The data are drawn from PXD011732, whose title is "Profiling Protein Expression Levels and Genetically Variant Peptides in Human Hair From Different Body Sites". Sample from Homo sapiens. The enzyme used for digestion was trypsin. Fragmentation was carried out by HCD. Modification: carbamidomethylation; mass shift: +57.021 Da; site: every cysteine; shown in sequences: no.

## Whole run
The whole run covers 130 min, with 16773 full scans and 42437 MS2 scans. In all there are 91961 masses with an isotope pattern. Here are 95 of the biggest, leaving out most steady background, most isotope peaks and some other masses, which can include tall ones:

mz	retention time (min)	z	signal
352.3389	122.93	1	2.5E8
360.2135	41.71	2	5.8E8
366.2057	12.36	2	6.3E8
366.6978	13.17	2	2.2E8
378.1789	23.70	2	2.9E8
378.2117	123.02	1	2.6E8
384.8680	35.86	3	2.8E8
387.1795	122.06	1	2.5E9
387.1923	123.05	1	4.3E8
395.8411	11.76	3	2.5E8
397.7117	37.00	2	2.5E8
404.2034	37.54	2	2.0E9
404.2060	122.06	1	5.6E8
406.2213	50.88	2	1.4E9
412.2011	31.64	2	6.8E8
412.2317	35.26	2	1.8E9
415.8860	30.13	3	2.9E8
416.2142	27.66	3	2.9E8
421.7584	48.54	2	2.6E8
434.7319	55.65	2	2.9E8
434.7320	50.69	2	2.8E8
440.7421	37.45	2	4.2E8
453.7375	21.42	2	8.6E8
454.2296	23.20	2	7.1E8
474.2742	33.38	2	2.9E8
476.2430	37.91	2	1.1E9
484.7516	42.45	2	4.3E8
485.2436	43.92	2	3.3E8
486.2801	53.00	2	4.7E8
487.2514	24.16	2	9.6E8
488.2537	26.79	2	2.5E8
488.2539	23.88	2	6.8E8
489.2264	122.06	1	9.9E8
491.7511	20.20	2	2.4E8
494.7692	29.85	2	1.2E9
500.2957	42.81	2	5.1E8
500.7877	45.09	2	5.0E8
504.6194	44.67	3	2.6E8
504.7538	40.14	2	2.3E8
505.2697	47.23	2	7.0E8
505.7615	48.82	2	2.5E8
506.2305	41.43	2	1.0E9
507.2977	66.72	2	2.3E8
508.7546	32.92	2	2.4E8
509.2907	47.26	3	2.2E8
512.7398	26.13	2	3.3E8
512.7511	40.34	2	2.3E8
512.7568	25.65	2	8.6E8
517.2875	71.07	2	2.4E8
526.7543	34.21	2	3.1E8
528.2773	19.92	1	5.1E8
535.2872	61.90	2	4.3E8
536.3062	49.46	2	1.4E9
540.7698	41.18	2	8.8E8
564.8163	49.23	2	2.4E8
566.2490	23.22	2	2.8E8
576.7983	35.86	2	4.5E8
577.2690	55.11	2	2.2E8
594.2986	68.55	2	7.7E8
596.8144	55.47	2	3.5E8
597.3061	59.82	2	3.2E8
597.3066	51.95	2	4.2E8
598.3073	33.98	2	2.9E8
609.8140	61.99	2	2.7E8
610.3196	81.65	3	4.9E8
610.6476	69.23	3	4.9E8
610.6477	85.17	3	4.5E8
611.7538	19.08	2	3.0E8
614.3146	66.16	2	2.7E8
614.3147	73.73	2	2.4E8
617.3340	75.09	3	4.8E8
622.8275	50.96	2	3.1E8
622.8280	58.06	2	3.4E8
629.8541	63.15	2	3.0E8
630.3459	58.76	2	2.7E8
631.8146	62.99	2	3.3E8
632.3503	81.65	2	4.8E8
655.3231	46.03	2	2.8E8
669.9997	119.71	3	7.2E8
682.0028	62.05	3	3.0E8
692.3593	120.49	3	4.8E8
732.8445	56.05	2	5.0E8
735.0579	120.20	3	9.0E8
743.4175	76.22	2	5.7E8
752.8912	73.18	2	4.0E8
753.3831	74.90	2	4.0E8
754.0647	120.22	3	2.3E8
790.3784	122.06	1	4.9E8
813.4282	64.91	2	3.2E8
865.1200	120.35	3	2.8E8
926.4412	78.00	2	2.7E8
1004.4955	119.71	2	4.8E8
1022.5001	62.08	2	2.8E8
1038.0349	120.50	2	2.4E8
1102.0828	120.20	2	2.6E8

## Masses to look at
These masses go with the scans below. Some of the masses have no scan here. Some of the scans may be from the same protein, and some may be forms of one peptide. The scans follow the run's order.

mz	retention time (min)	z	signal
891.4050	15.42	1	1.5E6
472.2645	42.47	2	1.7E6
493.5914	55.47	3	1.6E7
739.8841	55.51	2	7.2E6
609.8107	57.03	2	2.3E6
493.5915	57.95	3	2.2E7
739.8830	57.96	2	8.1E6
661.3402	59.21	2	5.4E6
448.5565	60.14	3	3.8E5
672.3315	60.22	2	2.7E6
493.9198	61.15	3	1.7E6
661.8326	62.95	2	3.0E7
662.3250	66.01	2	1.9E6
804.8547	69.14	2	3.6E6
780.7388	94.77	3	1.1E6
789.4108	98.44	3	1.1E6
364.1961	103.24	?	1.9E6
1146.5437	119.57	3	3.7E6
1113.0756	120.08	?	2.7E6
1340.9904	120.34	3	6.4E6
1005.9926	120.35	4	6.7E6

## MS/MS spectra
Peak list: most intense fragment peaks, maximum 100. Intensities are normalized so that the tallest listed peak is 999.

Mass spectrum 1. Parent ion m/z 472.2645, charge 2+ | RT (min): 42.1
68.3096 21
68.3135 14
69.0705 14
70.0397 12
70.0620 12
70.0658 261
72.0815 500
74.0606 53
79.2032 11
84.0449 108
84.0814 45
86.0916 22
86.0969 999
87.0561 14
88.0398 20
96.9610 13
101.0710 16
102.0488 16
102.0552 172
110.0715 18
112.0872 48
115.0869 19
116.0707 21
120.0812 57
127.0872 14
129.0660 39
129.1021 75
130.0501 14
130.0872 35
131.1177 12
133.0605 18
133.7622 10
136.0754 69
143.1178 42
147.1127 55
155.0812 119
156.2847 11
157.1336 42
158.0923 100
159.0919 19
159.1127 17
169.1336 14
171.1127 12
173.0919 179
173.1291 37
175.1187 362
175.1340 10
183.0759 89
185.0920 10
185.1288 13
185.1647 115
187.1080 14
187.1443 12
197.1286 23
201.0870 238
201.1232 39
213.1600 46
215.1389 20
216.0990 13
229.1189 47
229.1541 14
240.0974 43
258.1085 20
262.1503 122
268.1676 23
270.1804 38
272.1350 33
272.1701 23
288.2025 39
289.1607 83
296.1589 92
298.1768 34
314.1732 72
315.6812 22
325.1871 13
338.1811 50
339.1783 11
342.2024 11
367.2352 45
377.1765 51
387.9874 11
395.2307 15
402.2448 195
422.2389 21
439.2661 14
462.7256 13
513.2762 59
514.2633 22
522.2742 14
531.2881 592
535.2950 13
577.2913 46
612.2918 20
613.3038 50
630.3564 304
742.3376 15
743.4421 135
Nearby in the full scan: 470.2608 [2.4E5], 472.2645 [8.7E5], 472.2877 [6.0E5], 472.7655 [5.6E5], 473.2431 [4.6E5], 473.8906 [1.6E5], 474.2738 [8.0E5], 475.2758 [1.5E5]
Sequence: EALVEINR
Confidence in the match: near certain
From: Keratin, type I cuticular Ha4 (KRT34, O76011) (or a close relative)
Fragment ions: 86.0969: immonium L/I, 531.2881: y4, 72.0815: immonium V, 175.1187: y1, 630.3564: y5, 201.0870: b2, 402.2448: y3, 173.0919: a2, 102.0552: a1, 743.4421: y6, 185.1647: int(LV-CO), 84.0449: immonium E-H2O, 158.0923: y1-NH3, 296.1589: b3-H2O, 183.0759: b2-H2O, 289.1607: y2, 314.1732: b3, 513.2762: y4-H2O, 112.0872: immonium R-NH3, 229.1189: int(VE), 213.1600: int(LV), 157.1336: int(AL-CO), 201.1232: int(VE-CO), 272.1350: y2-NH3, 315.6812: y5^2, 514.2633: y4-NH3, 395.2307: b4-H2O, 87.0561: immonium N, 185.1288: int(AL), 342.2024: int(LVE)

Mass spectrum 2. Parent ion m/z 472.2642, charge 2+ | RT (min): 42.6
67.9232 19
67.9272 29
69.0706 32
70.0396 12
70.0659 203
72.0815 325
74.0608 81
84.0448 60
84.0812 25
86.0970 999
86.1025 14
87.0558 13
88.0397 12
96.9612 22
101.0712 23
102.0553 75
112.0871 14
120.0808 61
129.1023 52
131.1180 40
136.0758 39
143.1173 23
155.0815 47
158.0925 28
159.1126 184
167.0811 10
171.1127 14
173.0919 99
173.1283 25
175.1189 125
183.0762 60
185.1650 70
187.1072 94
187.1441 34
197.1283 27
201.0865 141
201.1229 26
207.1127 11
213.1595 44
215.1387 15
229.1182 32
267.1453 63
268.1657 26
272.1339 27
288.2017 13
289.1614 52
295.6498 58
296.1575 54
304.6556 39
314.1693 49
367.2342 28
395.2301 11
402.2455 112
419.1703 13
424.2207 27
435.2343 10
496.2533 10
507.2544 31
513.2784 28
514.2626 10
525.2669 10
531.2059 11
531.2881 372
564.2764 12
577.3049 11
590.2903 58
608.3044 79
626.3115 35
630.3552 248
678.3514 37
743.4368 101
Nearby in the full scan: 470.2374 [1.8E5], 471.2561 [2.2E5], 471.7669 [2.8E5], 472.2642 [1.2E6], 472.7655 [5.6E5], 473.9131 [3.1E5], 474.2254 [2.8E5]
Same precursor as scan 1. Recurring here: scan 1's b2, b3, y1, y2, y3, y4, y5 and y6.
Sequence: EALVEINR
Confidence in the match: near certain
From: Keratin, type I cuticular Ha4 (KRT34, O76011) (or a close relative)
Fragment ions: 86.0970: immonium L/I, 531.2881: y4, 72.0815: immonium V, 630.3552: y5, 201.0865: b2, 175.1189: y1, 402.2455: y3, 743.4368: y6, 173.0919: a2, 102.0553: a1, 185.1650: int(LV-CO), 84.0448: immonium E-H2O, 183.0762: b2-H2O, 296.1575: b3-H2O, 289.1614: y2, 314.1693: b3, 213.1595: int(LV), 229.1182: int(VE), 158.0925: y1-NH3, 513.2784: y4-H2O, 272.1339: y2-NH3, 201.1229: int(VE-CO), 112.0871: immonium R-NH3, 87.0558: immonium N, 395.2301: b4-H2O, 514.2626: y4-NH3

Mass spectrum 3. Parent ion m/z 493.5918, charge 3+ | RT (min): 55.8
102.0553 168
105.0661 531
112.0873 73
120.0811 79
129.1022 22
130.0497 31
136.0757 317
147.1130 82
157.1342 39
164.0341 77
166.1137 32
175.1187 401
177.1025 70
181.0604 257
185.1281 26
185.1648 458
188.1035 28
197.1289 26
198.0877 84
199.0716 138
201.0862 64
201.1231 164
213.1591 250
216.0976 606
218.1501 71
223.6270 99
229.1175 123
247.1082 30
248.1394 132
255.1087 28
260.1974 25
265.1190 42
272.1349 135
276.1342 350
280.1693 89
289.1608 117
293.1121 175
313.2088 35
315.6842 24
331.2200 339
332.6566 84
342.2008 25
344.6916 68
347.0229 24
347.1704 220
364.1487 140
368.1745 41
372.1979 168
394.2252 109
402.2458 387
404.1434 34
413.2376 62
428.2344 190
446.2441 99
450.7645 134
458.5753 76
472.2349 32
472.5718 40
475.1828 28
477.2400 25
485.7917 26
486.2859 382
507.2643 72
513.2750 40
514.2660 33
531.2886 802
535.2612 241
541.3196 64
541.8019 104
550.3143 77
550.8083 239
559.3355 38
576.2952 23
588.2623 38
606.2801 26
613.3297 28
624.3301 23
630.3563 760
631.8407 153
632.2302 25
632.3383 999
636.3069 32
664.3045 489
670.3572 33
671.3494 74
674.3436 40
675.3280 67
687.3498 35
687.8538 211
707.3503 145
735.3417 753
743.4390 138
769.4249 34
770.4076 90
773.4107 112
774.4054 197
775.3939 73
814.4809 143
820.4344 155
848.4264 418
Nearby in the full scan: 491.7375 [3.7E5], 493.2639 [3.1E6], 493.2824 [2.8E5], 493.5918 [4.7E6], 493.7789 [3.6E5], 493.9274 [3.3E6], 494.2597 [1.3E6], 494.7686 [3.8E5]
Sequence: SQYEALVEIN[+0.9840]RR
Confidence in the match: near certain
From: Keratin, type I cuticular Ha4 (KRT34, O76011) (or a close relative)
Fragment ions: 632.3383: y10^2, 216.0976: b2, 175.1187: y1, 486.2859: y8^2, 331.2200: y2, 136.0757: immonium Y, 550.8083: y9^2, 687.8538: y11-NH3^2, 428.2344: y3-H2O, 102.0553: immonium E, 364.1487: int(YEA), 199.0716: b2-NH3, 450.7645: y7^2, 394.2252: y6^2, 541.8019: y9-H2O^2, 223.6270: y3^2, 446.2441: y3, 280.1693: y4^2, 198.0877: b2-H2O, 671.3494: y5-NH3, 112.0873: immonium R-NH3, 344.6916: y5^2, 541.3196: y4-H2O, 413.2376: int(EALV), 559.3355: y4, 313.2088: y2-H2O, 769.4249: y6-H2O, 670.3572: y5-H2O, 514.2660: int(EIN[+0.9840]R), 166.1137: y2^2, 188.1035: a2, 342.2008: int(LVE)

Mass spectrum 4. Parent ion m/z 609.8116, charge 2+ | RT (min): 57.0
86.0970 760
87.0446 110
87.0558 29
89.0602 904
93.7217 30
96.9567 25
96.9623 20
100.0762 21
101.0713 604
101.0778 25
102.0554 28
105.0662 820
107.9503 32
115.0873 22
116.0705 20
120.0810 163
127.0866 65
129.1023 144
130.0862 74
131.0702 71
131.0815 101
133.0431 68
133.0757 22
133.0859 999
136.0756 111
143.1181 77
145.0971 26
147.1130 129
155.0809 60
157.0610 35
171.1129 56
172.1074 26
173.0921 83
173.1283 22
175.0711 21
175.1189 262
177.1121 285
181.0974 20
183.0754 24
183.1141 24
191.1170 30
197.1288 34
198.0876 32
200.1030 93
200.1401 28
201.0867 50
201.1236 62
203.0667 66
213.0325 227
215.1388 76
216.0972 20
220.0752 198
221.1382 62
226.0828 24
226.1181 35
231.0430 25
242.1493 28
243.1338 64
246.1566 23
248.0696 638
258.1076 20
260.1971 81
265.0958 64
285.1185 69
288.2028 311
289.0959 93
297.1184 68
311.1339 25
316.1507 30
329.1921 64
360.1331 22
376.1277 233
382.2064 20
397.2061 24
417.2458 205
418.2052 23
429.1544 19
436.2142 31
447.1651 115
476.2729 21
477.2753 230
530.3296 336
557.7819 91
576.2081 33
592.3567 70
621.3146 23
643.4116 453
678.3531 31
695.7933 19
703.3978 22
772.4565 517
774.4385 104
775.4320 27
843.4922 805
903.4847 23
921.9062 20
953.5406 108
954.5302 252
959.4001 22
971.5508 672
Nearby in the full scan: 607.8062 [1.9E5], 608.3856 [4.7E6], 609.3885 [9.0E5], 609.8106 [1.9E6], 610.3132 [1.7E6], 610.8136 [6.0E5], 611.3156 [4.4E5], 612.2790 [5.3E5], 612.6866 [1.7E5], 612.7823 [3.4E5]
Sequence: SCQAEIIELR
Confidence in the match: near certain
From: Keratin, type I cuticular Ha4 (KRT34, O76011) (or a close relative)
Fragment ions: 843.4922: y7, 86.0970: immonium L/I, 971.5508: y8, 248.0696: b2, 101.0713: immonium Q, 772.4565: y6, 643.4116: y5, 530.3296: y4, 288.2028: y2, 175.1189: y1, 954.5302: y8-NH3, 376.1277: b3, 477.2753: y8-H2O^2, 417.2458: y3, 220.0752: a2, 447.1651: b4, 953.5406: y8-H2O, 200.1030: int(QA), 289.0959: int(CQ), 557.7819: y9-NH3^2, 173.0921: int(AE-CO), 215.1388: int(EI-CO), 133.0431: immonium C(cam), 243.1338: int(EI), 201.0867: int(AE), 576.2081: b5, 102.0554: immonium E, 172.1074: int(QA-CO), 183.0754: int(AE-H2O), 360.1331: int(CQA), 429.1544: b4-H2O

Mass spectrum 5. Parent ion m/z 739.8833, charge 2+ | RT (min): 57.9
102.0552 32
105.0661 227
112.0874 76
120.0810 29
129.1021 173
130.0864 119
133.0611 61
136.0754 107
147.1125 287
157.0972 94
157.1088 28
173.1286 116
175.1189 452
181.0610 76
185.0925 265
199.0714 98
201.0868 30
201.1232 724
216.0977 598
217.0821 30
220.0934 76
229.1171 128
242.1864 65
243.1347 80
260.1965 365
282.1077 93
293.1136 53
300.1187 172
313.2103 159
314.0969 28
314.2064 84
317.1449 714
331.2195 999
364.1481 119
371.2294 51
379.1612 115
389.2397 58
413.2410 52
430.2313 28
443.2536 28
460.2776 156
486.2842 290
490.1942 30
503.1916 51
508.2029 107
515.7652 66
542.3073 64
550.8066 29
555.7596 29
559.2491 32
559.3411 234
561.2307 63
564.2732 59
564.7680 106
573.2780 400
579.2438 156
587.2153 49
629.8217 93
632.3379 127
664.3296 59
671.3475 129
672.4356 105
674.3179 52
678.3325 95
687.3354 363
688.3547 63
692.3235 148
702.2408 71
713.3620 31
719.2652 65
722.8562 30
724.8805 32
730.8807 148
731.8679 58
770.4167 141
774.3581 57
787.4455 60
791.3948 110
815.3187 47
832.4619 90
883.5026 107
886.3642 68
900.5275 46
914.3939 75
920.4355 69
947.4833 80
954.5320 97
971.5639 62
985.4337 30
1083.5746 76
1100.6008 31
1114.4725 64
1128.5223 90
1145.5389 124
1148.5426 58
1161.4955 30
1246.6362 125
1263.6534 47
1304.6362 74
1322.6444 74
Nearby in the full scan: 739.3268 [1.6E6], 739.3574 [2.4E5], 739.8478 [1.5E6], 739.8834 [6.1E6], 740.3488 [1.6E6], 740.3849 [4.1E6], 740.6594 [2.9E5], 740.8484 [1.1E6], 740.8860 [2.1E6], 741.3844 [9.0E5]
Same neutral mass as scan 3, at another charge, but 2 min later. Shared peaks include scan 3's b2, y1, y2, y8^2, y9^2 and y10^2.
Sequence: SQYEALVEIN[+0.9840]RR
Confidence in the match: near certain
From: Keratin, type I cuticular Ha4 (KRT34, O76011) (or a close relative)
Fragment ions: 331.2195: y2, 201.1232: int(VE-CO), 216.0977: b2, 175.1189: y1, 486.2842: y8^2, 313.2103: y2-H2O, 579.2438: b5, 692.3235: b6, 730.8807: precursor-H2O^2, 770.4167: y6-NH3, 671.3475: y5-NH3, 229.1171: int(VE), 632.3379: y10^2, 1246.6362: y10-NH3, 364.1481: int(YEA), 379.1612: b3, 791.3948: b7, 883.5026: y7-NH3, 508.2029: b4, 136.0754: immonium Y, 199.0714: b2-NH3, 954.5320: y8-NH3, 243.1347: int(EI), 1083.5746: y9-NH3, 112.0874: immonium R-NH3, 1304.6362: b11, 920.4355: b8, 542.3073: y4-NH3, 561.2307: b5-H2O, 971.5639: y8, 787.4455: y6, 664.3296: a6, 1148.5426: b10, 774.3581: b7-NH3, 293.1136: int(YE), 674.3179: b6-H2O, 413.2410: int(EALV), 900.5275: y7, 102.0552: immonium E, 1100.6008: y9, 201.0868: int(EA), 490.1942: b4-H2O, 550.8066: y9^2, 157.1088: y1-H2O

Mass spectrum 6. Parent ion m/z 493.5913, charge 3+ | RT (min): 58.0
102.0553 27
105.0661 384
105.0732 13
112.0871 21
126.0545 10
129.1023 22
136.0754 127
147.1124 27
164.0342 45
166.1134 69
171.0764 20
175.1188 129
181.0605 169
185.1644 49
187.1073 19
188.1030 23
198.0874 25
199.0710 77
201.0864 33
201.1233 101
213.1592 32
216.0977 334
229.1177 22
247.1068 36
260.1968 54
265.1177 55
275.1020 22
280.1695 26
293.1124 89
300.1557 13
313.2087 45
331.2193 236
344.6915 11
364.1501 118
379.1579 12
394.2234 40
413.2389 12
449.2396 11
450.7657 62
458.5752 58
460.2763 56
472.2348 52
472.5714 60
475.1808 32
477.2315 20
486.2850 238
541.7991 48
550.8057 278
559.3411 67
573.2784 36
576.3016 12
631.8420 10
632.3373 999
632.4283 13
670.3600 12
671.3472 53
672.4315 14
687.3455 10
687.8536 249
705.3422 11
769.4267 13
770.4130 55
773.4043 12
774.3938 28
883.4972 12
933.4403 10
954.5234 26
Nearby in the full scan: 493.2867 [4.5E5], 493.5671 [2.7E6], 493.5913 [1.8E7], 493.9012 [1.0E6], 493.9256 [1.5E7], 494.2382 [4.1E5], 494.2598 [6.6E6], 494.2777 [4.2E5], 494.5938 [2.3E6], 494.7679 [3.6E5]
The same neutral mass as scan 5, in a different charge state and at about the same time. Recurring here: that scan's b2, b3, y1, y2, y8^2, y9^2 and y10^2.
Sequence: SQYEALVEIN[+0.9840]RR
Confidence in the match: near certain
From: Keratin, type I cuticular Ha4 (KRT34, O76011) (or a close relative)
Fragment ions: 632.3373: y10^2, 216.0977: b2, 550.8057: y9^2, 687.8536: y11-NH3^2, 486.2850: y8^2, 331.2193: y2, 175.1188: y1, 136.0754: immonium Y, 364.1501: int(YEA), 201.1233: int(VE-CO), 293.1124: int(YE), 199.0710: b2-NH3, 166.1134: y2^2, 450.7657: y7^2, 770.4130: y6-NH3, 265.1177: int(YE-CO), 671.3472: y5-NH3, 185.1644: int(LV-CO), 541.7991: y9-H2O^2, 313.2087: y2-H2O, 394.2234: y6^2, 201.0864: int(EA), 213.1592: int(LV), 102.0553: immonium E, 280.1695: y4^2, 198.0874: b2-H2O, 188.1030: a2, 275.1020: int(YE-H2O), 229.1177: int(VE), 112.0871: immonium R-NH3, 477.2315: int(YEAL), 769.4267: y6-H2O, 413.2389: int(EALV), 379.1579: b3, 670.3600: y5-H2O, 883.4972: y7-NH3, 344.6915: y5^2

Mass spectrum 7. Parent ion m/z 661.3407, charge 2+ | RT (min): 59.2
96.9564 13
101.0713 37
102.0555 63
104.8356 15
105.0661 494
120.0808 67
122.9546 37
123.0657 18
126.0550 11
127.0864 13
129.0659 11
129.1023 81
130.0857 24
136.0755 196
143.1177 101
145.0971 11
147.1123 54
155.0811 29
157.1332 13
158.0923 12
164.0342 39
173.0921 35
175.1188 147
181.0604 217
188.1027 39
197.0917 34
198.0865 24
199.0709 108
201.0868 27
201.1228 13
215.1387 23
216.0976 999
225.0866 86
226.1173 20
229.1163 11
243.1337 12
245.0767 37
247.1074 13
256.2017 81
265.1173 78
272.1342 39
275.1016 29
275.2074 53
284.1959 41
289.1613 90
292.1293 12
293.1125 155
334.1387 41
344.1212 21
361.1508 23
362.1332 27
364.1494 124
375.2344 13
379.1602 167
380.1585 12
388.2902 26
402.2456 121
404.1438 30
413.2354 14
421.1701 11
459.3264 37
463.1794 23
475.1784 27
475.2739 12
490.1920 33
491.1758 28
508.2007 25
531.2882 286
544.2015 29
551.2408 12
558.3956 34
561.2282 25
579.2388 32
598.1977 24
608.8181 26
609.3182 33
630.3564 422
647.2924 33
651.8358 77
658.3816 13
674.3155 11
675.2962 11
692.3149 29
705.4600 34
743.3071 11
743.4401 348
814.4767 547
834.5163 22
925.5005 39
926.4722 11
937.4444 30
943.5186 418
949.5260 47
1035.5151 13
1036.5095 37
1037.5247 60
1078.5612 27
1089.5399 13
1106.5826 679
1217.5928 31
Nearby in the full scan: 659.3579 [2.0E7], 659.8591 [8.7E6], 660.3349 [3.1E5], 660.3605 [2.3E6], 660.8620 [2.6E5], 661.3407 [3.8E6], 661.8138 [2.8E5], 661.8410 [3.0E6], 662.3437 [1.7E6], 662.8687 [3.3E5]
Relative to scan 1, this peptide measures about 378.15 Da heavier. The peaks in common include scan 1's y1, y2, y3, y4, y5 and y6. Moved by the same mass: scan 1's b2 to 579.2388 (b5 here).
Sequence: SQYEALVEINR
Confidence in the match: near certain
From: Keratin, type I cuticular Ha4 (KRT34, O76011) (or a close relative)
Fragment ions: 216.0976: b2, 1106.5826: y9, 814.4767: y7, 630.3564: y5, 943.5186: y8, 743.4401: y6, 531.2882: y4, 136.0755: immonium Y, 379.1602: b3, 293.1125: int(YE), 175.1188: y1, 364.1494: int(YEA), 402.2456: y3, 199.0709: b2-NH3, 289.1613: y2, 265.1173: int(YE-CO), 102.0555: immonium E, 284.1959: int(ALV), 272.1342: y2-NH3, 925.5005: y8-H2O, 188.1027: a2, 101.0713: immonium Q, 173.0921: int(EA-CO), 490.1920: b4-H2O, 609.3182: y10-H2O^2 iso1, 579.2388: b5, 275.1016: int(YE-H2O), 491.1758: b4-NH3, 362.1332: b3-NH3, 201.0868: int(EA), 608.8181: y10-H2O^2, 508.2007: b4, 561.2282: b5-H2O, 198.0865: b2-H2O, 361.1508: b3-H2O, 215.1387: int(EI-CO), 413.2354: int(EALV), 201.1228: int(VE-CO), 292.1293: int(QY), 158.0923: y1-NH3, 243.1337: int(EI), 674.3155: b6-H2O, 229.1163: int(VE), 421.1701: int(QYE), 675.2962: b6-NH3

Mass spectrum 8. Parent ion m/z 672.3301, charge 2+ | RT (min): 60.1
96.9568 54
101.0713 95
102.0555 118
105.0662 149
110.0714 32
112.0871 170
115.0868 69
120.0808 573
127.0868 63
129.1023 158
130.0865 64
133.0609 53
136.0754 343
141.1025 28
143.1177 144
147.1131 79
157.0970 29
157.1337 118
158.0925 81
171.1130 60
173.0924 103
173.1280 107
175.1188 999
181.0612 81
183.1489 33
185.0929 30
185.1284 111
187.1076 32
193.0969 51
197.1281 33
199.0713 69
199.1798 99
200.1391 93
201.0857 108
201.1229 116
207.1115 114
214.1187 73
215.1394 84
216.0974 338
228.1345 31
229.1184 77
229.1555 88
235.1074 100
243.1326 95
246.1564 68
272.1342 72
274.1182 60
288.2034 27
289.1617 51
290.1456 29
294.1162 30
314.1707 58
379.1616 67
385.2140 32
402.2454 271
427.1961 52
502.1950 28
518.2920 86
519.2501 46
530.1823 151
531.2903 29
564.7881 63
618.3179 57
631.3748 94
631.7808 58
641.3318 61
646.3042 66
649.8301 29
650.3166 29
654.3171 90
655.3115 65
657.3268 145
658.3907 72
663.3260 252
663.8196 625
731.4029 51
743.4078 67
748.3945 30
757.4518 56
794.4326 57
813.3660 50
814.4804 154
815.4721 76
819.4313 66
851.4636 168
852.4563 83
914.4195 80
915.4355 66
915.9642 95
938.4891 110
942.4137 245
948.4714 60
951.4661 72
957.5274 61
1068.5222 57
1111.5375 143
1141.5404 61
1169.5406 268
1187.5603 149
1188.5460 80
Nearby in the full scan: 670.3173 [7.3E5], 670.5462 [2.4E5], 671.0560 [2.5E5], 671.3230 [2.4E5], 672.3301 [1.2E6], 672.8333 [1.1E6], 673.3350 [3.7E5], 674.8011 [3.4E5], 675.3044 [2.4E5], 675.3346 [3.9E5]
Against scan 7, the neutral mass is about 21.98 Da heavier. Recurring here: that scan's b2, b3, y1, y2, y3, y4 and y7. Moved by the same mass: that scan's b4 to 530.1823.
Sequence: SQYEALVEINR and a sodium ion in place of a proton (+21.982 Da), position not fixed by the fragments
Confidence in the match: very likely
From: Keratin, type I cuticular Ha4 (KRT34, O76011) (or a close relative)
Fragment ions: 175.1188: y1, 663.8196: precursor-NH3^2, 136.0754: immonium Y, 216.0974: b2, 402.2454: y3, 1169.5406: b10, 663.3260: precursor-H2O^2, 942.4137: b8, 112.0871: immonium R-NH3, 814.4804: y7, 530.1823: b4, 1111.5375: y9-NH3, 157.1337: int(AL-CO), 102.0555: immonium E, 201.1229: int(VE-CO), 185.1284: int(AL), 101.0713: immonium Q, 243.1326: int(EI), 200.1391: int(IN-CO), 215.1394: int(EI-CO), 158.0925: y1-NH3, 914.4195: a8, 229.1184: int(VE), 272.1342: y2-NH3, 199.0713: b2-NH3, 379.1616: b3, 564.7881: y9^2, 948.4714: y8-NH3, 289.1617: y2, 813.3660: b7, 385.2140: y3-NH3, 228.1345: int(IN), 531.2903: y4

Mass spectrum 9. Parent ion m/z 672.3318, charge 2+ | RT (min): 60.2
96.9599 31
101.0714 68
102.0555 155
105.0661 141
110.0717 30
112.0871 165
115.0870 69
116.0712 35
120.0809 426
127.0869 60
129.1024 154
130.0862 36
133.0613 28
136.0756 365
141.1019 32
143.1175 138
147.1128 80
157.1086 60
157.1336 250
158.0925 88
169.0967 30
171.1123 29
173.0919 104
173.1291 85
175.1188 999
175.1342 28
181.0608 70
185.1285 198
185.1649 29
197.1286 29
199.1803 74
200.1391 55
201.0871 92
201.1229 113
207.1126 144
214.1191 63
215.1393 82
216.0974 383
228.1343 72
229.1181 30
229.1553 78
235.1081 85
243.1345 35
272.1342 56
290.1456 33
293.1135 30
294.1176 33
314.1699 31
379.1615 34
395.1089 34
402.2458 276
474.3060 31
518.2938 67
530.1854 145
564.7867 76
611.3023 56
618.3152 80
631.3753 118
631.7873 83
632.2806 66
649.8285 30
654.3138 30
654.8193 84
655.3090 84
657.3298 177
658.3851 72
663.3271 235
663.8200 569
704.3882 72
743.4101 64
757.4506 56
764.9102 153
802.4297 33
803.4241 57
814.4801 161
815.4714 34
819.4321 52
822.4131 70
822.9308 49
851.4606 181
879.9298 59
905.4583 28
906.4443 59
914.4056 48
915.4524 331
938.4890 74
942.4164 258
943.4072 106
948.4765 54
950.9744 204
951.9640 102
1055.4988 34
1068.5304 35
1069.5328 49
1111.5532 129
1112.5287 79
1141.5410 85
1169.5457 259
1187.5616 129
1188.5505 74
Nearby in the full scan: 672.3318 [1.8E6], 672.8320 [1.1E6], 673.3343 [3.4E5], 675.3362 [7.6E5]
Same precursor as scan 8 and at about the same time. Shared peaks include that scan's b3, b4, b8, b10, y1, y3, y7 and y9^2.
Sequence: SQYEALVEINR plus a sodium ion in place of a proton (+21.982 Da), site not determined
Confidence in the match: very likely
From: Keratin, type I cuticular Ha4 (KRT34, O76011) (or a close relative)
Fragment ions: 175.1188: y1, 663.8200: precursor-NH3^2, 216.0974: b2, 136.0756: immonium Y, 402.2458: y3, 1169.5457: b10, 942.4164: b8, 663.3271: precursor-H2O^2, 112.0871: immonium R-NH3, 814.4801: y7, 102.0555: immonium E, 530.1854: b4, 158.0925: y1-NH3, 564.7867: y9^2, 101.0714: immonium Q, 157.1086: y1-H2O, 272.1342: y2-NH3, 948.4765: y8-NH3, 1055.4988: b9, 379.1615: b3

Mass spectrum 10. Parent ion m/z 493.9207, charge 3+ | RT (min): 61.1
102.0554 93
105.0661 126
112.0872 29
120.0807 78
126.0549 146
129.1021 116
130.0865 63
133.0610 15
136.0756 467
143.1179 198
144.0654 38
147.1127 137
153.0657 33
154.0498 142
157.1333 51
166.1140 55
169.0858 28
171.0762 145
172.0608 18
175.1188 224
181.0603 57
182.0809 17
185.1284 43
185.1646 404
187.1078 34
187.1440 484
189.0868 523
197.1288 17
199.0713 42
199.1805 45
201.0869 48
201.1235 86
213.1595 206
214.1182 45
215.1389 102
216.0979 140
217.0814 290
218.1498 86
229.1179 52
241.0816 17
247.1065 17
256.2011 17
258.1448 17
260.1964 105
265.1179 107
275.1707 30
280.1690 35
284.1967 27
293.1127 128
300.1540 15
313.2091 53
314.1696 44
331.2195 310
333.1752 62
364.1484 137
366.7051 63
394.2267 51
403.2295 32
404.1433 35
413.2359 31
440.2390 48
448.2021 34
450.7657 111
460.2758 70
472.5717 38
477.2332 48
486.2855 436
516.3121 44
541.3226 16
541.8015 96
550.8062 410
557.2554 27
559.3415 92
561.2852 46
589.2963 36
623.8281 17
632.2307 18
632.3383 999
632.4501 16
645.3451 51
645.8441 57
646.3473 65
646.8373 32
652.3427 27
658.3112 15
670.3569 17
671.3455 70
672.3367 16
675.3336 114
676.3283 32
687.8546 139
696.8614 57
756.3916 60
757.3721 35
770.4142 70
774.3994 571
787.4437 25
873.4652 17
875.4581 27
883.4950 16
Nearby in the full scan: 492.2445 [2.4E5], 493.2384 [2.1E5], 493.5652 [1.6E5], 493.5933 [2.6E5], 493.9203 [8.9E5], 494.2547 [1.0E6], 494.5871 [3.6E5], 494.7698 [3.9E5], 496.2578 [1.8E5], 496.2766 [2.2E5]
Against scan 3, the neutral mass is about 0.99 Da heavier. The peaks in common include that scan's y2, y2^2, y4^2, y6^2, y7^2, y8^2, y9^2 and y10^2. Shifted by that mass: scan 3's b2 to 217.0814.
Sequence: SQ[+0.9840]YEALVEIN[+0.9840]RR
Confidence in the match: near certain
From: Keratin, type I cuticular Ha4 (KRT34, O76011) (or a close relative)
Fragment ions: 632.3383: y10^2, 189.0868: a2, 136.0756: immonium Y, 486.2855: y8^2, 550.8062: y9^2, 185.1646: int(LV-CO), 331.2195: y2, 217.0814: b2, 175.1188: y1, 213.1595: int(LV), 687.8546: y11-H2O^2, 364.1484: int(YEA), 293.1127: int(Q[+0.9840]Y), 450.7657: y7^2, 265.1179: int(Q[+0.9840]Y-CO), 541.8015: y9-H2O^2, 102.0554: immonium E, 201.1235: int(VE-CO), 770.4142: y6-NH3, 671.3455: y5-NH3, 696.8614: y11^2, 166.1140: y2^2, 313.2091: y2-H2O, 229.1179: int(VE), 157.1333: int(AL-CO), 394.2267: y6^2, 477.2332: int(YEAL), 201.0869: int(EA), 314.1696: int(EAL), 185.1284: int(AL), 199.0713: b2-H2O, 280.1690: y4^2, 112.0872: immonium R-NH3, 284.1967: int(ALV), 787.4437: y6, 670.3569: y5-H2O, 623.8281: y10-NH3^2, 883.4950: y7-NH3, 541.3226: y4-H2O

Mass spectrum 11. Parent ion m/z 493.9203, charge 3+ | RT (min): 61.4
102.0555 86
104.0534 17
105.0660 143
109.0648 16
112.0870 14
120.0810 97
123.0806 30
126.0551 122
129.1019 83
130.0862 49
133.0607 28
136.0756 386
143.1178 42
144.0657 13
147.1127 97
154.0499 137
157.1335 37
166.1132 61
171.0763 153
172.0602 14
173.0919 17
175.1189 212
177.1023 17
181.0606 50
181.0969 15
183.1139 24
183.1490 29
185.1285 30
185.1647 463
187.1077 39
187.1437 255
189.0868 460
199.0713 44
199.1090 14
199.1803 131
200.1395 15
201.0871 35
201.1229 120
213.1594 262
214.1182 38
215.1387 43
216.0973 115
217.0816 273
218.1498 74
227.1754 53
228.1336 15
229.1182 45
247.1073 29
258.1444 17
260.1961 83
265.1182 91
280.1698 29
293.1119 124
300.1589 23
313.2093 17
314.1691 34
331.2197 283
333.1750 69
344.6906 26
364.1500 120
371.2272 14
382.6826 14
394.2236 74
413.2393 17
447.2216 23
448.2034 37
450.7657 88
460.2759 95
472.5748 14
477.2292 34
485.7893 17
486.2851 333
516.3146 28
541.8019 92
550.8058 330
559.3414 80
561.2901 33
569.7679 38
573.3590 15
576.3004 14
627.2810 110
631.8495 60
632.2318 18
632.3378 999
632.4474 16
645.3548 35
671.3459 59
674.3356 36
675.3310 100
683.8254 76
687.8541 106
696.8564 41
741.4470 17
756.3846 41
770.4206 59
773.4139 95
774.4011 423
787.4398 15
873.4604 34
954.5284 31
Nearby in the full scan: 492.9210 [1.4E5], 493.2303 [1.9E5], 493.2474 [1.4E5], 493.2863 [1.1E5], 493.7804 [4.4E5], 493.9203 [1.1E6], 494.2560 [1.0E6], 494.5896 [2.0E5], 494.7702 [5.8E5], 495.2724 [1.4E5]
Same precursor as scan 10 and at about the same time. The peaks in common include that scan's y4^2, y6, y6^2, y7^2, y8^2, y9^2, y10^2 and y11^2.
Sequence: SQ[+0.9840]YEALVEIN[+0.9840]RR
Confidence in the match: near certain
From: Keratin, type I cuticular Ha4 (KRT34, O76011) (or a close relative)
Fragment ions: 632.3378: y10^2, 185.1647: int(LV-CO), 189.0868: a2, 136.0756: immonium Y, 486.2851: y8^2, 550.8058: y9^2, 331.2197: y2, 217.0816: b2, 213.1594: int(LV), 175.1189: y1, 293.1119: int(Q[+0.9840]Y), 201.1229: int(VE-CO), 364.1500: int(YEA), 687.8541: y11-H2O^2, 541.8019: y9-H2O^2, 265.1182: int(Q[+0.9840]Y-CO), 450.7657: y7^2, 102.0555: immonium E, 394.2236: y6^2, 166.1132: y2^2, 770.4206: y6-NH3, 671.3459: y5-NH3, 229.1182: int(VE), 199.0713: b2-H2O, 696.8564: y11^2, 157.1335: int(AL-CO), 201.0871: int(EA), 314.1691: int(EAL), 954.5284: y8-NH3, 185.1285: int(AL), 280.1698: y4^2, 344.6906: y5^2, 413.2393: int(EALV), 313.2093: y2-H2O, 173.0919: int(EA-CO), 787.4398: y6, 112.0870: immonium R-NH3

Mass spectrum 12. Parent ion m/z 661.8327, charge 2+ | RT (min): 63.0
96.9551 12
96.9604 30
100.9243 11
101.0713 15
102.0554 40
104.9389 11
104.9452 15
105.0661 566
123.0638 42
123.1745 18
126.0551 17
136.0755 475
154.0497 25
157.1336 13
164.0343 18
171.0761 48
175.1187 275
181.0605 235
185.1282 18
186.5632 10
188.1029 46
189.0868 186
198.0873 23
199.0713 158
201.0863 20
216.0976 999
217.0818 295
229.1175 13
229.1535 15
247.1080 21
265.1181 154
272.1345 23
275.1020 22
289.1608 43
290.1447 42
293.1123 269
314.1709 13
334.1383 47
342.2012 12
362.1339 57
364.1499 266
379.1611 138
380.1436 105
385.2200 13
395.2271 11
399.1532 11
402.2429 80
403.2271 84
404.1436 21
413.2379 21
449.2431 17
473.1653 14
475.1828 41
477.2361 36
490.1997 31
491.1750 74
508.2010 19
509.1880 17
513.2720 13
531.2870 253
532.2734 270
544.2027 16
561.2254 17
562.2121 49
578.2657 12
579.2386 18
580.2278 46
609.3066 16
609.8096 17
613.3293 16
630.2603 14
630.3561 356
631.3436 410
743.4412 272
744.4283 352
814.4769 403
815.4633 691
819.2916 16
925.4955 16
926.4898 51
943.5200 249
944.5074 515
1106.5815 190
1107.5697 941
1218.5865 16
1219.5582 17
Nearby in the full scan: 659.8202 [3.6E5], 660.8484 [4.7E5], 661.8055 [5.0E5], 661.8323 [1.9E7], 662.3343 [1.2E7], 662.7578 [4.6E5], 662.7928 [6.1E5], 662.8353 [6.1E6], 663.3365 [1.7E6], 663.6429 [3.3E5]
Sequence: none found

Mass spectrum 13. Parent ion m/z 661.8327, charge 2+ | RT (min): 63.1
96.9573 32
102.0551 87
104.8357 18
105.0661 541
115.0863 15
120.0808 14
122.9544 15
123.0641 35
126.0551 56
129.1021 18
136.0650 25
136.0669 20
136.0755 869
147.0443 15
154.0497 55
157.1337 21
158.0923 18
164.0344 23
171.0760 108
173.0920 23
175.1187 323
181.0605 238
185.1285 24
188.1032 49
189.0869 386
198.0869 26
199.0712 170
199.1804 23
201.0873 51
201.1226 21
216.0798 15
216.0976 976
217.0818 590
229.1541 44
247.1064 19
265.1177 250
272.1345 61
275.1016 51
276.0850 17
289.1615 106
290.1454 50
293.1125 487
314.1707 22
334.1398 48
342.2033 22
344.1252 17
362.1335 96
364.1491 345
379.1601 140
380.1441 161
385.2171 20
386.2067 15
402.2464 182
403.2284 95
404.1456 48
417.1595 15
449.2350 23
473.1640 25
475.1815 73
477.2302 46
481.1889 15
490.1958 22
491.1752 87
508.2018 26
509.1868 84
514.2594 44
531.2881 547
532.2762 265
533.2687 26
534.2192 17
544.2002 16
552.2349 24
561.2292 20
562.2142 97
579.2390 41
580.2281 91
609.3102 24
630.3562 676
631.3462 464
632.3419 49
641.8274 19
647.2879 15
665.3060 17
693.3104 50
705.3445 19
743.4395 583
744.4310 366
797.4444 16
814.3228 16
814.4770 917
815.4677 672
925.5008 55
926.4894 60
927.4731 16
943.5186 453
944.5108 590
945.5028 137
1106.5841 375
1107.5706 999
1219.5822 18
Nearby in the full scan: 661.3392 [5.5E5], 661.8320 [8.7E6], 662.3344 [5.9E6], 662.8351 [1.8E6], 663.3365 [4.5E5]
Against scan 7, the neutral mass is about 0.98 Da heavier. Shared peaks include scan 7's y2, y3, y4, y5, y6, y7, y8 and y9. Moved by the same mass: that scan's b2 to 217.0818, b3 to 380.1441, b4 to 509.1868, b5 to 580.2281.
Sequence: SQ[+0.9840]YEALVEINR
Confidence in the match: likely
From: Keratin, type I cuticular Ha4 (KRT34, O76011) (or a close relative), if the peptide is right
Fragment ions: 814.4770: y7, 136.0755: immonium Y, 630.3562: y5, 217.0818: b2, 743.4395: y6, 531.2881: y4, 293.1125: int(Q[+0.9840]Y), 943.5186: y8, 189.0869: a2, 1106.5841: y9, 364.1491: int(YEA), 175.1187: y1, 265.1177: int(Q[+0.9840]Y-CO), 402.2464: y3, 199.0712: b2-H2O, 380.1441: b3, 289.1615: y2, 562.2142: b5-H2O, 362.1335: b3-H2O, 580.2281: b5, 491.1752: b4-H2O, 102.0551: immonium E, 509.1868: b4, 272.1345: y2-NH3, 926.4894: y8-NH3, 925.5008: y8-H2O, 201.0873: int(EA), 693.3104: b6, 477.2302: int(YEAL), 514.2594: y4-NH3, 185.1285: int(AL), 609.3102: y10-H2O^2, 173.0920: int(EA-CO), 342.2033: int(LVE), 314.1707: int(EAL), 157.1337: int(AL-CO), 385.2171: y3-NH3, 158.0923: y1-NH3, 797.4444: y7-NH3, 481.1889: a4

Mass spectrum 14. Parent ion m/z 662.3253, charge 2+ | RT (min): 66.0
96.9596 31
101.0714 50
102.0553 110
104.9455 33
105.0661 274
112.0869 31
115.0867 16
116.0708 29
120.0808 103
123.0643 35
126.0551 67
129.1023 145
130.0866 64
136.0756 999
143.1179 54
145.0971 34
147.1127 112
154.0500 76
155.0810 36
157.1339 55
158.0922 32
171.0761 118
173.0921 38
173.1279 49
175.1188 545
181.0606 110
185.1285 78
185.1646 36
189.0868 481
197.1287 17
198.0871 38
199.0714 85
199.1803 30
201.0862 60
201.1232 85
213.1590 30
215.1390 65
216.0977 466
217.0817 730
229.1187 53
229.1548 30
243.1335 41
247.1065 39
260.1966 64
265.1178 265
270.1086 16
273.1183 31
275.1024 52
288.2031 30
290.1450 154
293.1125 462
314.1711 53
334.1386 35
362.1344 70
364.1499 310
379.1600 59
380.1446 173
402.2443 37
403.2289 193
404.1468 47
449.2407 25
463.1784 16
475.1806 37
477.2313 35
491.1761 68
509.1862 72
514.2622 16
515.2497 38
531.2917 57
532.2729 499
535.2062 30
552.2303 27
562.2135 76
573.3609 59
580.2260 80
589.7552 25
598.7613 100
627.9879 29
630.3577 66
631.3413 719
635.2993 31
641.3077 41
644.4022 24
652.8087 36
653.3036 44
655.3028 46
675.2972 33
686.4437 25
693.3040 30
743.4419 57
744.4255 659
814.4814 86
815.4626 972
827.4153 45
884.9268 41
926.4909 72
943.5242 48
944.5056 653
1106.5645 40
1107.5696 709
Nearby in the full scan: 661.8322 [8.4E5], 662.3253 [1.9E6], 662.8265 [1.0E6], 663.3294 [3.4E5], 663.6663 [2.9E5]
Compared with scan 11, this peptide measures about 156.10 Da lighter. The peaks in common include scan 11's b2 and y1. Moved by the same mass: that scan's y6 to 631.3413 (y5 here).
Sequence: SQ[+0.9840]YEALVEIN[+0.9840]R
Confidence in the match: near certain
From: Keratin, type I cuticular Ha4 (KRT34, O76011) (or a close relative)
Fragment ions: 136.0756: immonium Y, 815.4626: y7, 217.0817: b2, 631.3413: y5, 1107.5696: y9, 744.4255: y6, 944.5056: y8, 175.1188: y1, 532.2729: y4, 189.0868: a2, 293.1125: int(Q[+0.9840]Y), 364.1499: int(YEA), 265.1178: int(Q[+0.9840]Y-CO), 403.2289: y3, 380.1446: b3, 290.1450: y2, 102.0553: immonium E, 201.1232: int(VE-CO), 199.0714: b2-H2O, 580.2260: b5, 185.1285: int(AL), 562.2135: b5-H2O, 926.4909: y8-H2O, 509.1862: b4, 362.1344: b3-H2O, 491.1761: b4-H2O, 215.1390: int(EI-CO), 201.0862: int(EA), 157.1339: int(AL-CO), 229.1187: int(VE), 314.1711: int(EAL), 243.1335: int(EI), 173.0921: int(EA-CO), 515.2497: y4-NH3, 185.1646: int(LV-CO), 477.2313: int(YEAL), 675.2972: b6-H2O, 158.0922: y1-NH3, 273.1183: y2-NH3, 112.0869: immonium R-NH3, 213.1590: int(LV), 693.3040: b6, 552.2303: a5, 514.2622: y4-H2O

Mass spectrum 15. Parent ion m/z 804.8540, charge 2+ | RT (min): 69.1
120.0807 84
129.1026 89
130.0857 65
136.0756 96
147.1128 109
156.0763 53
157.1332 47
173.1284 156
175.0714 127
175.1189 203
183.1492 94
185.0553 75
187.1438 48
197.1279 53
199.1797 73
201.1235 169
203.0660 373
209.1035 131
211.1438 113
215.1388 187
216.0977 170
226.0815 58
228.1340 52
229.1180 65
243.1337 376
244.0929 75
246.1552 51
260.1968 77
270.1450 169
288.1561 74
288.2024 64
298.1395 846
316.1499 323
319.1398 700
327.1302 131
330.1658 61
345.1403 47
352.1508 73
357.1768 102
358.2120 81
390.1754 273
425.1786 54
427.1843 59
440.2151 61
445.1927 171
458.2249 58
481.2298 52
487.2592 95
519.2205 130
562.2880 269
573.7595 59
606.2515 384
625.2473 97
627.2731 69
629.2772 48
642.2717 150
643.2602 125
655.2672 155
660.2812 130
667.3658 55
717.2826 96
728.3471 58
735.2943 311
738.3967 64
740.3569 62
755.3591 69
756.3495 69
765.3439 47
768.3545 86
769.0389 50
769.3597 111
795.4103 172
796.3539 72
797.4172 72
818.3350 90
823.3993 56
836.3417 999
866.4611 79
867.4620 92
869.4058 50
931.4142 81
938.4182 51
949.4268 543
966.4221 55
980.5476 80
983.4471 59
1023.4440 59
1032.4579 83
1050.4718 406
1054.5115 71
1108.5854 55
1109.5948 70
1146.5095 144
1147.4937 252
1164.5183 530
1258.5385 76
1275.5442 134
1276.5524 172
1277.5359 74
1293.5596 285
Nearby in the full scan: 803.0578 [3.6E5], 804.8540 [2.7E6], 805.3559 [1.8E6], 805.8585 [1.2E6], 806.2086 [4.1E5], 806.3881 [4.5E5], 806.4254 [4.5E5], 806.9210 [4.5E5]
Sequence: DSLENTLTESEAHY
Confidence in the match: near certain
From: Keratin, type I cuticular Ha4 (KRT34, O76011) (or a close relative)
Fragment ions: 836.3417: y7, 298.1395: b3-H2O, 319.1398: y2, 949.4268: y8, 1164.5183: y10, 1050.4718: y9, 606.2515: y5, 243.1337: int(LE), 203.0660: b2, 316.1499: b3, 735.2943: y6, 1293.5596: y11, 390.1754: y3, 1147.4937: y10-NH3, 215.1388: int(TL), 1276.5524: y11-H2O iso1, 445.1927: b4, 216.0977: int(NT), 201.1235: int(SL), 173.1284: int(SL-CO), 642.2717: b6-H2O, 1146.5095: y10-H2O, 1275.5442: y11-H2O, 209.1035: int(AH), 327.1302: int(ENT-H2O), 519.2205: y4, 660.2812: b6, 175.0714: a2, 643.2602: b6-NH3, 357.1768: int(LEN), 136.0756: immonium Y, 717.2826: y6-H2O, 818.3350: y7-H2O, 1032.4579: y9-H2O, 931.4142: y8-H2O, 244.0929: int(EN), 185.0553: b2-H2O, 288.1561: a3, 755.3591: b7-H2O, 330.1658: int(SLE), 573.7595: y10-H2O^2, 427.1843: b4-H2O, 458.2249: int(LENT), 226.0815: int(EN-H2O), 425.1786: int(SEAH), 197.1279: int(TL-H2O), 187.1438: int(TL-CO), 345.1403: int(ENT)

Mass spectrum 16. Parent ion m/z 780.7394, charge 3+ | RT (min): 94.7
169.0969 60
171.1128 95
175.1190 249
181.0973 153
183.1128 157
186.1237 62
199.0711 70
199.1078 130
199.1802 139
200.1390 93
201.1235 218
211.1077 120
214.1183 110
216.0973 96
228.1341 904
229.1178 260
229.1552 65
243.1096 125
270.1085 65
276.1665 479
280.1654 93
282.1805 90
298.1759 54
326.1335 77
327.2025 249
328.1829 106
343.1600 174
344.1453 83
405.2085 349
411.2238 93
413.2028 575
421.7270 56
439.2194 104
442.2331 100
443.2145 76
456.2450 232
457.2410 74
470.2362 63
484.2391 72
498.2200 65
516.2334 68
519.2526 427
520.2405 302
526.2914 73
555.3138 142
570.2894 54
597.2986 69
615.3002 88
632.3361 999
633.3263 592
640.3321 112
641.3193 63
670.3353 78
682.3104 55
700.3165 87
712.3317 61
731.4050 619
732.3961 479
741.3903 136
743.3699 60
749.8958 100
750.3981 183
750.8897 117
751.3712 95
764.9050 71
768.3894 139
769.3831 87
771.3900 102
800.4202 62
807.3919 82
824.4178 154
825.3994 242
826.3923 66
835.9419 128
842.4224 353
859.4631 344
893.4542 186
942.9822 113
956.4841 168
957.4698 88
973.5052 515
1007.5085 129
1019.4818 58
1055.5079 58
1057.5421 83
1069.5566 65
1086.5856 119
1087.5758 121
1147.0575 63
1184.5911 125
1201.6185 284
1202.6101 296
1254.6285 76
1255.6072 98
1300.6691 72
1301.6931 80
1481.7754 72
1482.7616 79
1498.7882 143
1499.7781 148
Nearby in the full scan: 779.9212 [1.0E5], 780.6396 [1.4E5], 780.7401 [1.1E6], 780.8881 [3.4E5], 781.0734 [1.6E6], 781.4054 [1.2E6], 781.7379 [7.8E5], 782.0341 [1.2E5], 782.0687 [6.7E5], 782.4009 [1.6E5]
Sequence: LNVEVDTAPTVDLNQVLNETR
Confidence in the match: near certain
From: Keratin, type I cuticular Ha4 (KRT34, O76011) (or a close relative)
Fragment ions: 632.3361: y5, 228.1341: b2, 731.4050: y6, 413.2028: int(PTVD), 973.5052: y8, 276.1665: y2, 519.2526: y4, 842.4224: b8, 405.2085: y3, 859.4631: y7, 1201.6185: y10, 229.1178: int(VE), 327.2025: b3, 175.1190: y1, 825.3994: b8-NH3, 456.2450: b4, 201.1235: int(TV), 893.4542: y16^2, 343.1600: int(NVE), 956.4841: y8-NH3, 183.1128: int(TV-H2O), 824.4178: b8-H2O, 181.0973: int(PT-H2O), 1498.7882: y13, 555.3138: b5, 741.3903: y13-NH3^2, 199.1078: int(PT), 1007.5085: y18^2, 835.9419: y15^2, 243.1096: int(NQ), 1184.5911: y10-NH3, 211.1077: b2-NH3, 1086.5856: y9, 942.9822: y17^2, 640.3321: int(PTVDLN), 214.1183: int(NV), 439.2194: b4-NH3, 771.3900: b7, 749.8958: y13^2, 442.2331: int(NVEV), 171.1128: int(PT-CO), 200.1390: a2, 280.1654: int(PTV-H2O), 344.1453: int(EVD), 670.3353: b6, 326.1335: int(EVD-H2O), 443.2145: int(VEVD), 1254.6285: b12, 1069.5566: y9-NH3, 186.1237: int(NV-CO), 169.0969: int(AP), 298.1759: int(PTV)

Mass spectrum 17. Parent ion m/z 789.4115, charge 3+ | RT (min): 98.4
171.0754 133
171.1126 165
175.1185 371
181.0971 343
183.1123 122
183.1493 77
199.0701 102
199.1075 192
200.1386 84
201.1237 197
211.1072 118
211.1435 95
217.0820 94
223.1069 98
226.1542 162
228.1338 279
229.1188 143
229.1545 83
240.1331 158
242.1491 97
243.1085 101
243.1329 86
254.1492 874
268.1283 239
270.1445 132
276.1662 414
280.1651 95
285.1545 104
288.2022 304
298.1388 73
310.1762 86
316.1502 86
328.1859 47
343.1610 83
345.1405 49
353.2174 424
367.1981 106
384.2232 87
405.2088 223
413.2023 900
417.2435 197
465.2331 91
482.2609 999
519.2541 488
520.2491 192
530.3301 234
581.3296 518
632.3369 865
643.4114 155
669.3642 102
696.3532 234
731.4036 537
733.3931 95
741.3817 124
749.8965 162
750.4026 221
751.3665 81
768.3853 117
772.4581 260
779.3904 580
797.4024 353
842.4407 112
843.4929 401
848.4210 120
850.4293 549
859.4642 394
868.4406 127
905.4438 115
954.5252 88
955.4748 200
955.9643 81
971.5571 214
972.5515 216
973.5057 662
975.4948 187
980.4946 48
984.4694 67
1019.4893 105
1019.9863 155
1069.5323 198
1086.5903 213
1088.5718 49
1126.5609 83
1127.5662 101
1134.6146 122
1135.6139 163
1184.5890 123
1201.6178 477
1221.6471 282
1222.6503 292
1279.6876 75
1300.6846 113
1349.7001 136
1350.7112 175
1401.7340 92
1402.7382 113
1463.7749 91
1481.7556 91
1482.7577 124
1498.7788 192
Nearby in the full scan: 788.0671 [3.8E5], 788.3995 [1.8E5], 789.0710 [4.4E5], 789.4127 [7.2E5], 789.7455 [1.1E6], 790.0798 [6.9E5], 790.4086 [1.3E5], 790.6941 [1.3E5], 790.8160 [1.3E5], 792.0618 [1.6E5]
Compared with scan 16, the neutral mass is about 26.02 Da heavier. The peaks in common include scan 16's y5, y6, y7, y8, y9, y10, y13 and y13^2. Shifted by that mass: scan 16's b2 to 254.1492, b3 to 353.2174, b4 to 482.2609, b5 to 581.3296, b6 to 696.3532.
Sequence: [+26.0157]-LNVEVDTAPTVDLNQVLNETR
Confidence in the match: very likely
From: Keratin, type I cuticular Ha4 (KRT34, O76011) (or a close relative)
Fragment ions: 482.2609: b4, 413.2023: int(PTVD), 254.1492: b2, 632.3369: y5, 973.5057: y8, 779.3904: b7-H2O, 850.4293: b8-H2O, 731.4036: y6, 581.3296: b5, 519.2541: y4, 1201.6178: y10, 353.2174: b3, 276.1662: y2, 859.4642: y7, 175.1185: y1, 797.4024: b7, 181.0971: int(PT-H2O), 228.1338: int(LN), 696.3532: b6, 405.2088: y3, 750.4026: y13^2 iso1, 1086.5903: y9, 201.1237: int(TV), 199.1075: int(PT), 1498.7788: y13, 171.1126: int(PT-CO), 226.1542: a2, 749.8965: y13^2, 229.1188: int(VE), 270.1445: int(TAP), 868.4406: b8, 741.3817: y13-NH3^2, 1482.7577: y13-NH3 iso1, 1184.5890: y10-NH3, 183.1123: int(TV-H2O), 211.1072: int(VE-H2O), 1402.7382: y12 iso1, 1300.6846: y11, 842.4407: y7-NH3, 199.0701: int(DT-H2O), 243.1085: int(NQ), 217.0820: int(DT), 1401.7340: y12, 1481.7556: y13-NH3, 465.2331: b4-NH3, 316.1502: int(VDT), 310.1762: int(VEV-H2O), 200.1386: int(LN-CO), 343.1610: int(NVE), 298.1388: int(VDT-H2O), 345.1405: int(NET), 328.1859: int(VEV)

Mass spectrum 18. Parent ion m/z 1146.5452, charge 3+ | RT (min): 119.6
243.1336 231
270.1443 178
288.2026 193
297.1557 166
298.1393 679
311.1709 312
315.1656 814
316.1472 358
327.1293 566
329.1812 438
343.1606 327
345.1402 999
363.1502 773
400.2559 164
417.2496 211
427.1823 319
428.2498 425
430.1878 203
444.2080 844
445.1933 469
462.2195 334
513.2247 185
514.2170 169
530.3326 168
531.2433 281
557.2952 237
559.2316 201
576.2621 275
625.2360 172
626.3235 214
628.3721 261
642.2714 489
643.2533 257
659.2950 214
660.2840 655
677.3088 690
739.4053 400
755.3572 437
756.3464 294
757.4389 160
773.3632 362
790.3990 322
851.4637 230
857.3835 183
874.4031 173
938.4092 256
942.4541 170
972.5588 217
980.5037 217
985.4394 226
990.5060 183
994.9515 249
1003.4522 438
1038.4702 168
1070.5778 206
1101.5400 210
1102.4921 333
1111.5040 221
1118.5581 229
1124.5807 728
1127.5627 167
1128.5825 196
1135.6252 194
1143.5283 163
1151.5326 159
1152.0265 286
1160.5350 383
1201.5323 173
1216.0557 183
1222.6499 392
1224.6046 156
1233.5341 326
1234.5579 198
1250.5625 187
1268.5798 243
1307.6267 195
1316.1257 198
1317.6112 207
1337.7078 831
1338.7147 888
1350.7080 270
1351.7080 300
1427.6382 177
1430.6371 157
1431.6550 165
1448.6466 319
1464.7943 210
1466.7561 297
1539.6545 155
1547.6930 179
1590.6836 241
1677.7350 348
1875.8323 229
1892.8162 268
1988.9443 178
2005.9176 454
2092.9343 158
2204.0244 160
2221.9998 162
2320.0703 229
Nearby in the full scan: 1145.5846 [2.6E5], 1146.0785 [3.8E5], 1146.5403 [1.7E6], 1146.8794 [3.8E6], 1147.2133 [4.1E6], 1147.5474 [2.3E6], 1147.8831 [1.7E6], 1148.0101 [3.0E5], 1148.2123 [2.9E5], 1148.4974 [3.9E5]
Relative to scan 15, the neutral mass is about 1828.92 Da heavier. Shared peaks include that scan's b3, b4 and b6.
Sequence: DSLENTLTESEAHYSSQLSQVQSLITNVESQ
Confidence in the match: near certain
From: Keratin, type I cuticular Ha4 (KRT34, O76011) (or a close relative)
Fragment ions: 345.1402: y3-H2O, 444.2080: y4-H2O, 315.1656: int(SQV), 363.1502: y3, 677.3088: y6, 298.1393: b3-H2O, 660.2840: b6, 642.2714: b6-H2O, 445.1933: b4, 2005.9176: b18, 1003.4522: b9, 329.1812: int(NTL), 755.3572: b7-H2O, 428.2498: int(LSQV), 1160.5350: b21^2, 773.3632: b7, 316.1472: b3, 1677.7350: b15, 462.2195: y4, 1102.4921: b20-NH3^2, 343.1606: int(NVE), 790.3990: y7, 427.1823: b4-H2O, 311.1709: int(NTL-H2O), 756.3464: b7-NH3, 1152.0265: b21-NH3^2, 531.2433: a5, 576.2621: y5, 1892.8162: b17, 643.2533: b6-NH3, 938.4092: b17-NH3^2, 994.9515: b18-NH3^2, 1590.6836: b14, 243.1336: int(LE), 2320.0703: b21, 1118.5581: y10, 985.4394: b9-H2O, 659.2950: y6-H2O, 1101.5400: y10-NH3, 559.2316: b5, 1316.1257: b24-NH3^2, 857.3835: b8-NH3, 990.5060: y9, 1216.0557: b22-NH3^2, 1427.6382: b13, 1201.5323: b11-H2O, 874.4031: b8, 1038.4702: b19-NH3^2, 297.1557: int(SQV-H2O), 1151.5326: b21-H2O^2, 2092.9343: b19

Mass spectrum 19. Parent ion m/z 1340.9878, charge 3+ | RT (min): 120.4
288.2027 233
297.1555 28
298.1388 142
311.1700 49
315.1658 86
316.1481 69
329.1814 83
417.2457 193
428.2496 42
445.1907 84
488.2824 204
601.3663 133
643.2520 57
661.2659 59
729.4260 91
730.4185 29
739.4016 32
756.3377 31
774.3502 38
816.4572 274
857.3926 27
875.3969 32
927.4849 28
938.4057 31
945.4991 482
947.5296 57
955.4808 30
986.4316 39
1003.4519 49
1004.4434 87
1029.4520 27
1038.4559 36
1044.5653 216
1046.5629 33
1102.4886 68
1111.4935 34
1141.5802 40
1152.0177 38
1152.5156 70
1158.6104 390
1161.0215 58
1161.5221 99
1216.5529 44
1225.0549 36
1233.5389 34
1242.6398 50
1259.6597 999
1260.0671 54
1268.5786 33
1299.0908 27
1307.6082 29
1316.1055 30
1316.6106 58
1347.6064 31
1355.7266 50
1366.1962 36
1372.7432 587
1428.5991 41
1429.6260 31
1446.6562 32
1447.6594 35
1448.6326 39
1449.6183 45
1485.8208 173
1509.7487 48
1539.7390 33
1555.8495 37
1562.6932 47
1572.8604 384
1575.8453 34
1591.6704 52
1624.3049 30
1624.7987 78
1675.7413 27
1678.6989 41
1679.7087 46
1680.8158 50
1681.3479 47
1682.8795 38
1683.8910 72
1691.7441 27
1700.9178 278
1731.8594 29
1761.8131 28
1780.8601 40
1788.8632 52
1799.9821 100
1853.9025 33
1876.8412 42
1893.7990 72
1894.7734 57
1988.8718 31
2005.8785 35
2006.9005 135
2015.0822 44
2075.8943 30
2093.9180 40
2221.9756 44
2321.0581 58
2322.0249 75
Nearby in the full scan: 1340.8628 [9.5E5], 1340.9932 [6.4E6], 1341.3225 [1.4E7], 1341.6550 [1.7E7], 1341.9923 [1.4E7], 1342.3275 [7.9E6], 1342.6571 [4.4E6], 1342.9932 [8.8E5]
Sequence: DSLEN[+0.9840]TLTESEAHYSSQLSQVQSLITNVESQLAEIR
Confidence in the match: very likely
From: Keratin, type I cuticular Ha4 (KRT34, O76011) (or a close relative)
Fragment ions: 1259.6597: y11, 1372.7432: y12, 945.4991: y8, 1158.6104: y10, 1572.8604: y14, 1700.9178: y15, 816.4572: y7, 288.2027: y2, 1044.5653: y9, 488.2824: y4, 417.2457: y3, 1485.8208: y13, 298.1388: b3-H2O, 2006.9005: b18, 601.3663: y5, 1799.9821: y16, 1161.5221: b21^2 iso1, 729.4260: y6, 1004.4434: b9, 315.1658: int(SQV), 445.1907: b4, 329.1814: int(SQL), 1624.7987: y29^2 iso1, 1683.8910: y15-NH3, 1893.7990: b17, 1152.5156: b21-NH3^2, 316.1481: b3, 1102.4886: b20-H2O^2, 661.2659: b6, 1161.0215: b21^2, 1316.6106: b24-NH3^2, 2321.0581: b21, 643.2520: b6-H2O, 1260.0671: b23-NH3^2, 1591.6704: b14, 1242.6398: y11-NH3, 1355.7266: y12-NH3, 311.1700: int(SQL-H2O), 1679.7087: b15 iso1, 2221.9756: b20, 2015.0822: y18, 1216.5529: b22-NH3^2, 428.2496: int(LSQV), 1428.5991: b13, 1678.6989: b15, 1141.5802: y10-NH3, 2093.9180: b19, 986.4316: b9-H2O, 774.3502: b7, 1152.0177: b21-H2O^2, 1038.4559: b19-H2O^2, 1225.0549: b22^2, 1111.4935: b20^2, 1268.5786: b23^2, 875.3969: b8, 756.3377: b7-H2O, 938.4057: b17-H2O^2, 1988.8718: b18-H2O, 1624.3049: y29^2, 1316.1055: b24-H2O^2, 2075.8943: b19-H2O, 927.4849: y8-H2O, 297.1555: int(SQV-H2O), 857.3926: b8-H2O

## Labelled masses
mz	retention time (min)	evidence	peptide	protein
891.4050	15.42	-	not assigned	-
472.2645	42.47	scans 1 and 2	EALVEINR	KRT34 (or a close relative)
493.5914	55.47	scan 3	SQYEALVEIN[+0.9840]RR	KRT34 (or a close relative)
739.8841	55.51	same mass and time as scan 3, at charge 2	SQYEALVEIN[+0.9840]RR	KRT34 (or a close relative)
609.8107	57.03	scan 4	SCQAEIIELR	KRT34 (or a close relative)
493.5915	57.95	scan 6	SQYEALVEIN[+0.9840]RR	KRT34 (or a close relative)
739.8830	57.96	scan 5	SQYEALVEIN[+0.9840]RR	KRT34 (or a close relative)
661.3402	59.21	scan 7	SQYEALVEINR	KRT34 (or a close relative)
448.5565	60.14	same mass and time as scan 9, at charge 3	SQYEALVEINR plus a sodium ion in place of a proton (+21.982 Da), site not determined	KRT34 (or a close relative)
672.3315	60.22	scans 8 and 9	SQYEALVEINR + a sodium ion in place of a proton (+21.982 Da) (site open)	KRT34 (or a close relative)
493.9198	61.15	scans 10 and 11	SQ[+0.9840]YEALVEIN[+0.9840]RR	KRT34 (or a close relative)
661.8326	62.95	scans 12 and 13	SQ[+0.9840]YEALVEINR (uncertain)	KRT34 (or a close relative), if the peptide is right
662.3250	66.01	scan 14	SQ[+0.9840]YEALVEIN[+0.9840]R	KRT34 (or a close relative)
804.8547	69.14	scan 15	DSLENTLTESEAHY	KRT34 (or a close relative)
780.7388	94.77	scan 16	LNVEVDTAPTVDLNQVLNETR	KRT34 (or a close relative)
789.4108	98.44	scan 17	[+26.0157]-LNVEVDTAPTVDLNQVLNETR	KRT34 (or a close relative)
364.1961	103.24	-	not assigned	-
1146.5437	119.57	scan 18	DSLENTLTESEAHYSSQLSQVQSLITNVESQ	KRT34 (or a close relative)
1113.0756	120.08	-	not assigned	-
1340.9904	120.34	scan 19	DSLEN[+0.9840]TLTESEAHYSSQLSQVQSLITNVESQLAEIR	KRT34 (or a close relative)
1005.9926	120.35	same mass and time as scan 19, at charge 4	DSLEN[+0.9840]TLTESEAHYSSQLSQVQSLITNVESQLAEIR	KRT34 (or a close relative)

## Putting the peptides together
- Scans 1, 2, 3, 4, 5, 6, 7, 8, 9, 10, 11, 14, 15, 16, 17, 18 and 19: 8 peptides of Keratin, type I cuticular Ha4 (KRT34, O76011). These scans cover residues 209-241, 267-276 and 294-329 of its 394 residues. 1 of the peptides could also come from a close relative. Scan 13 may belong here too.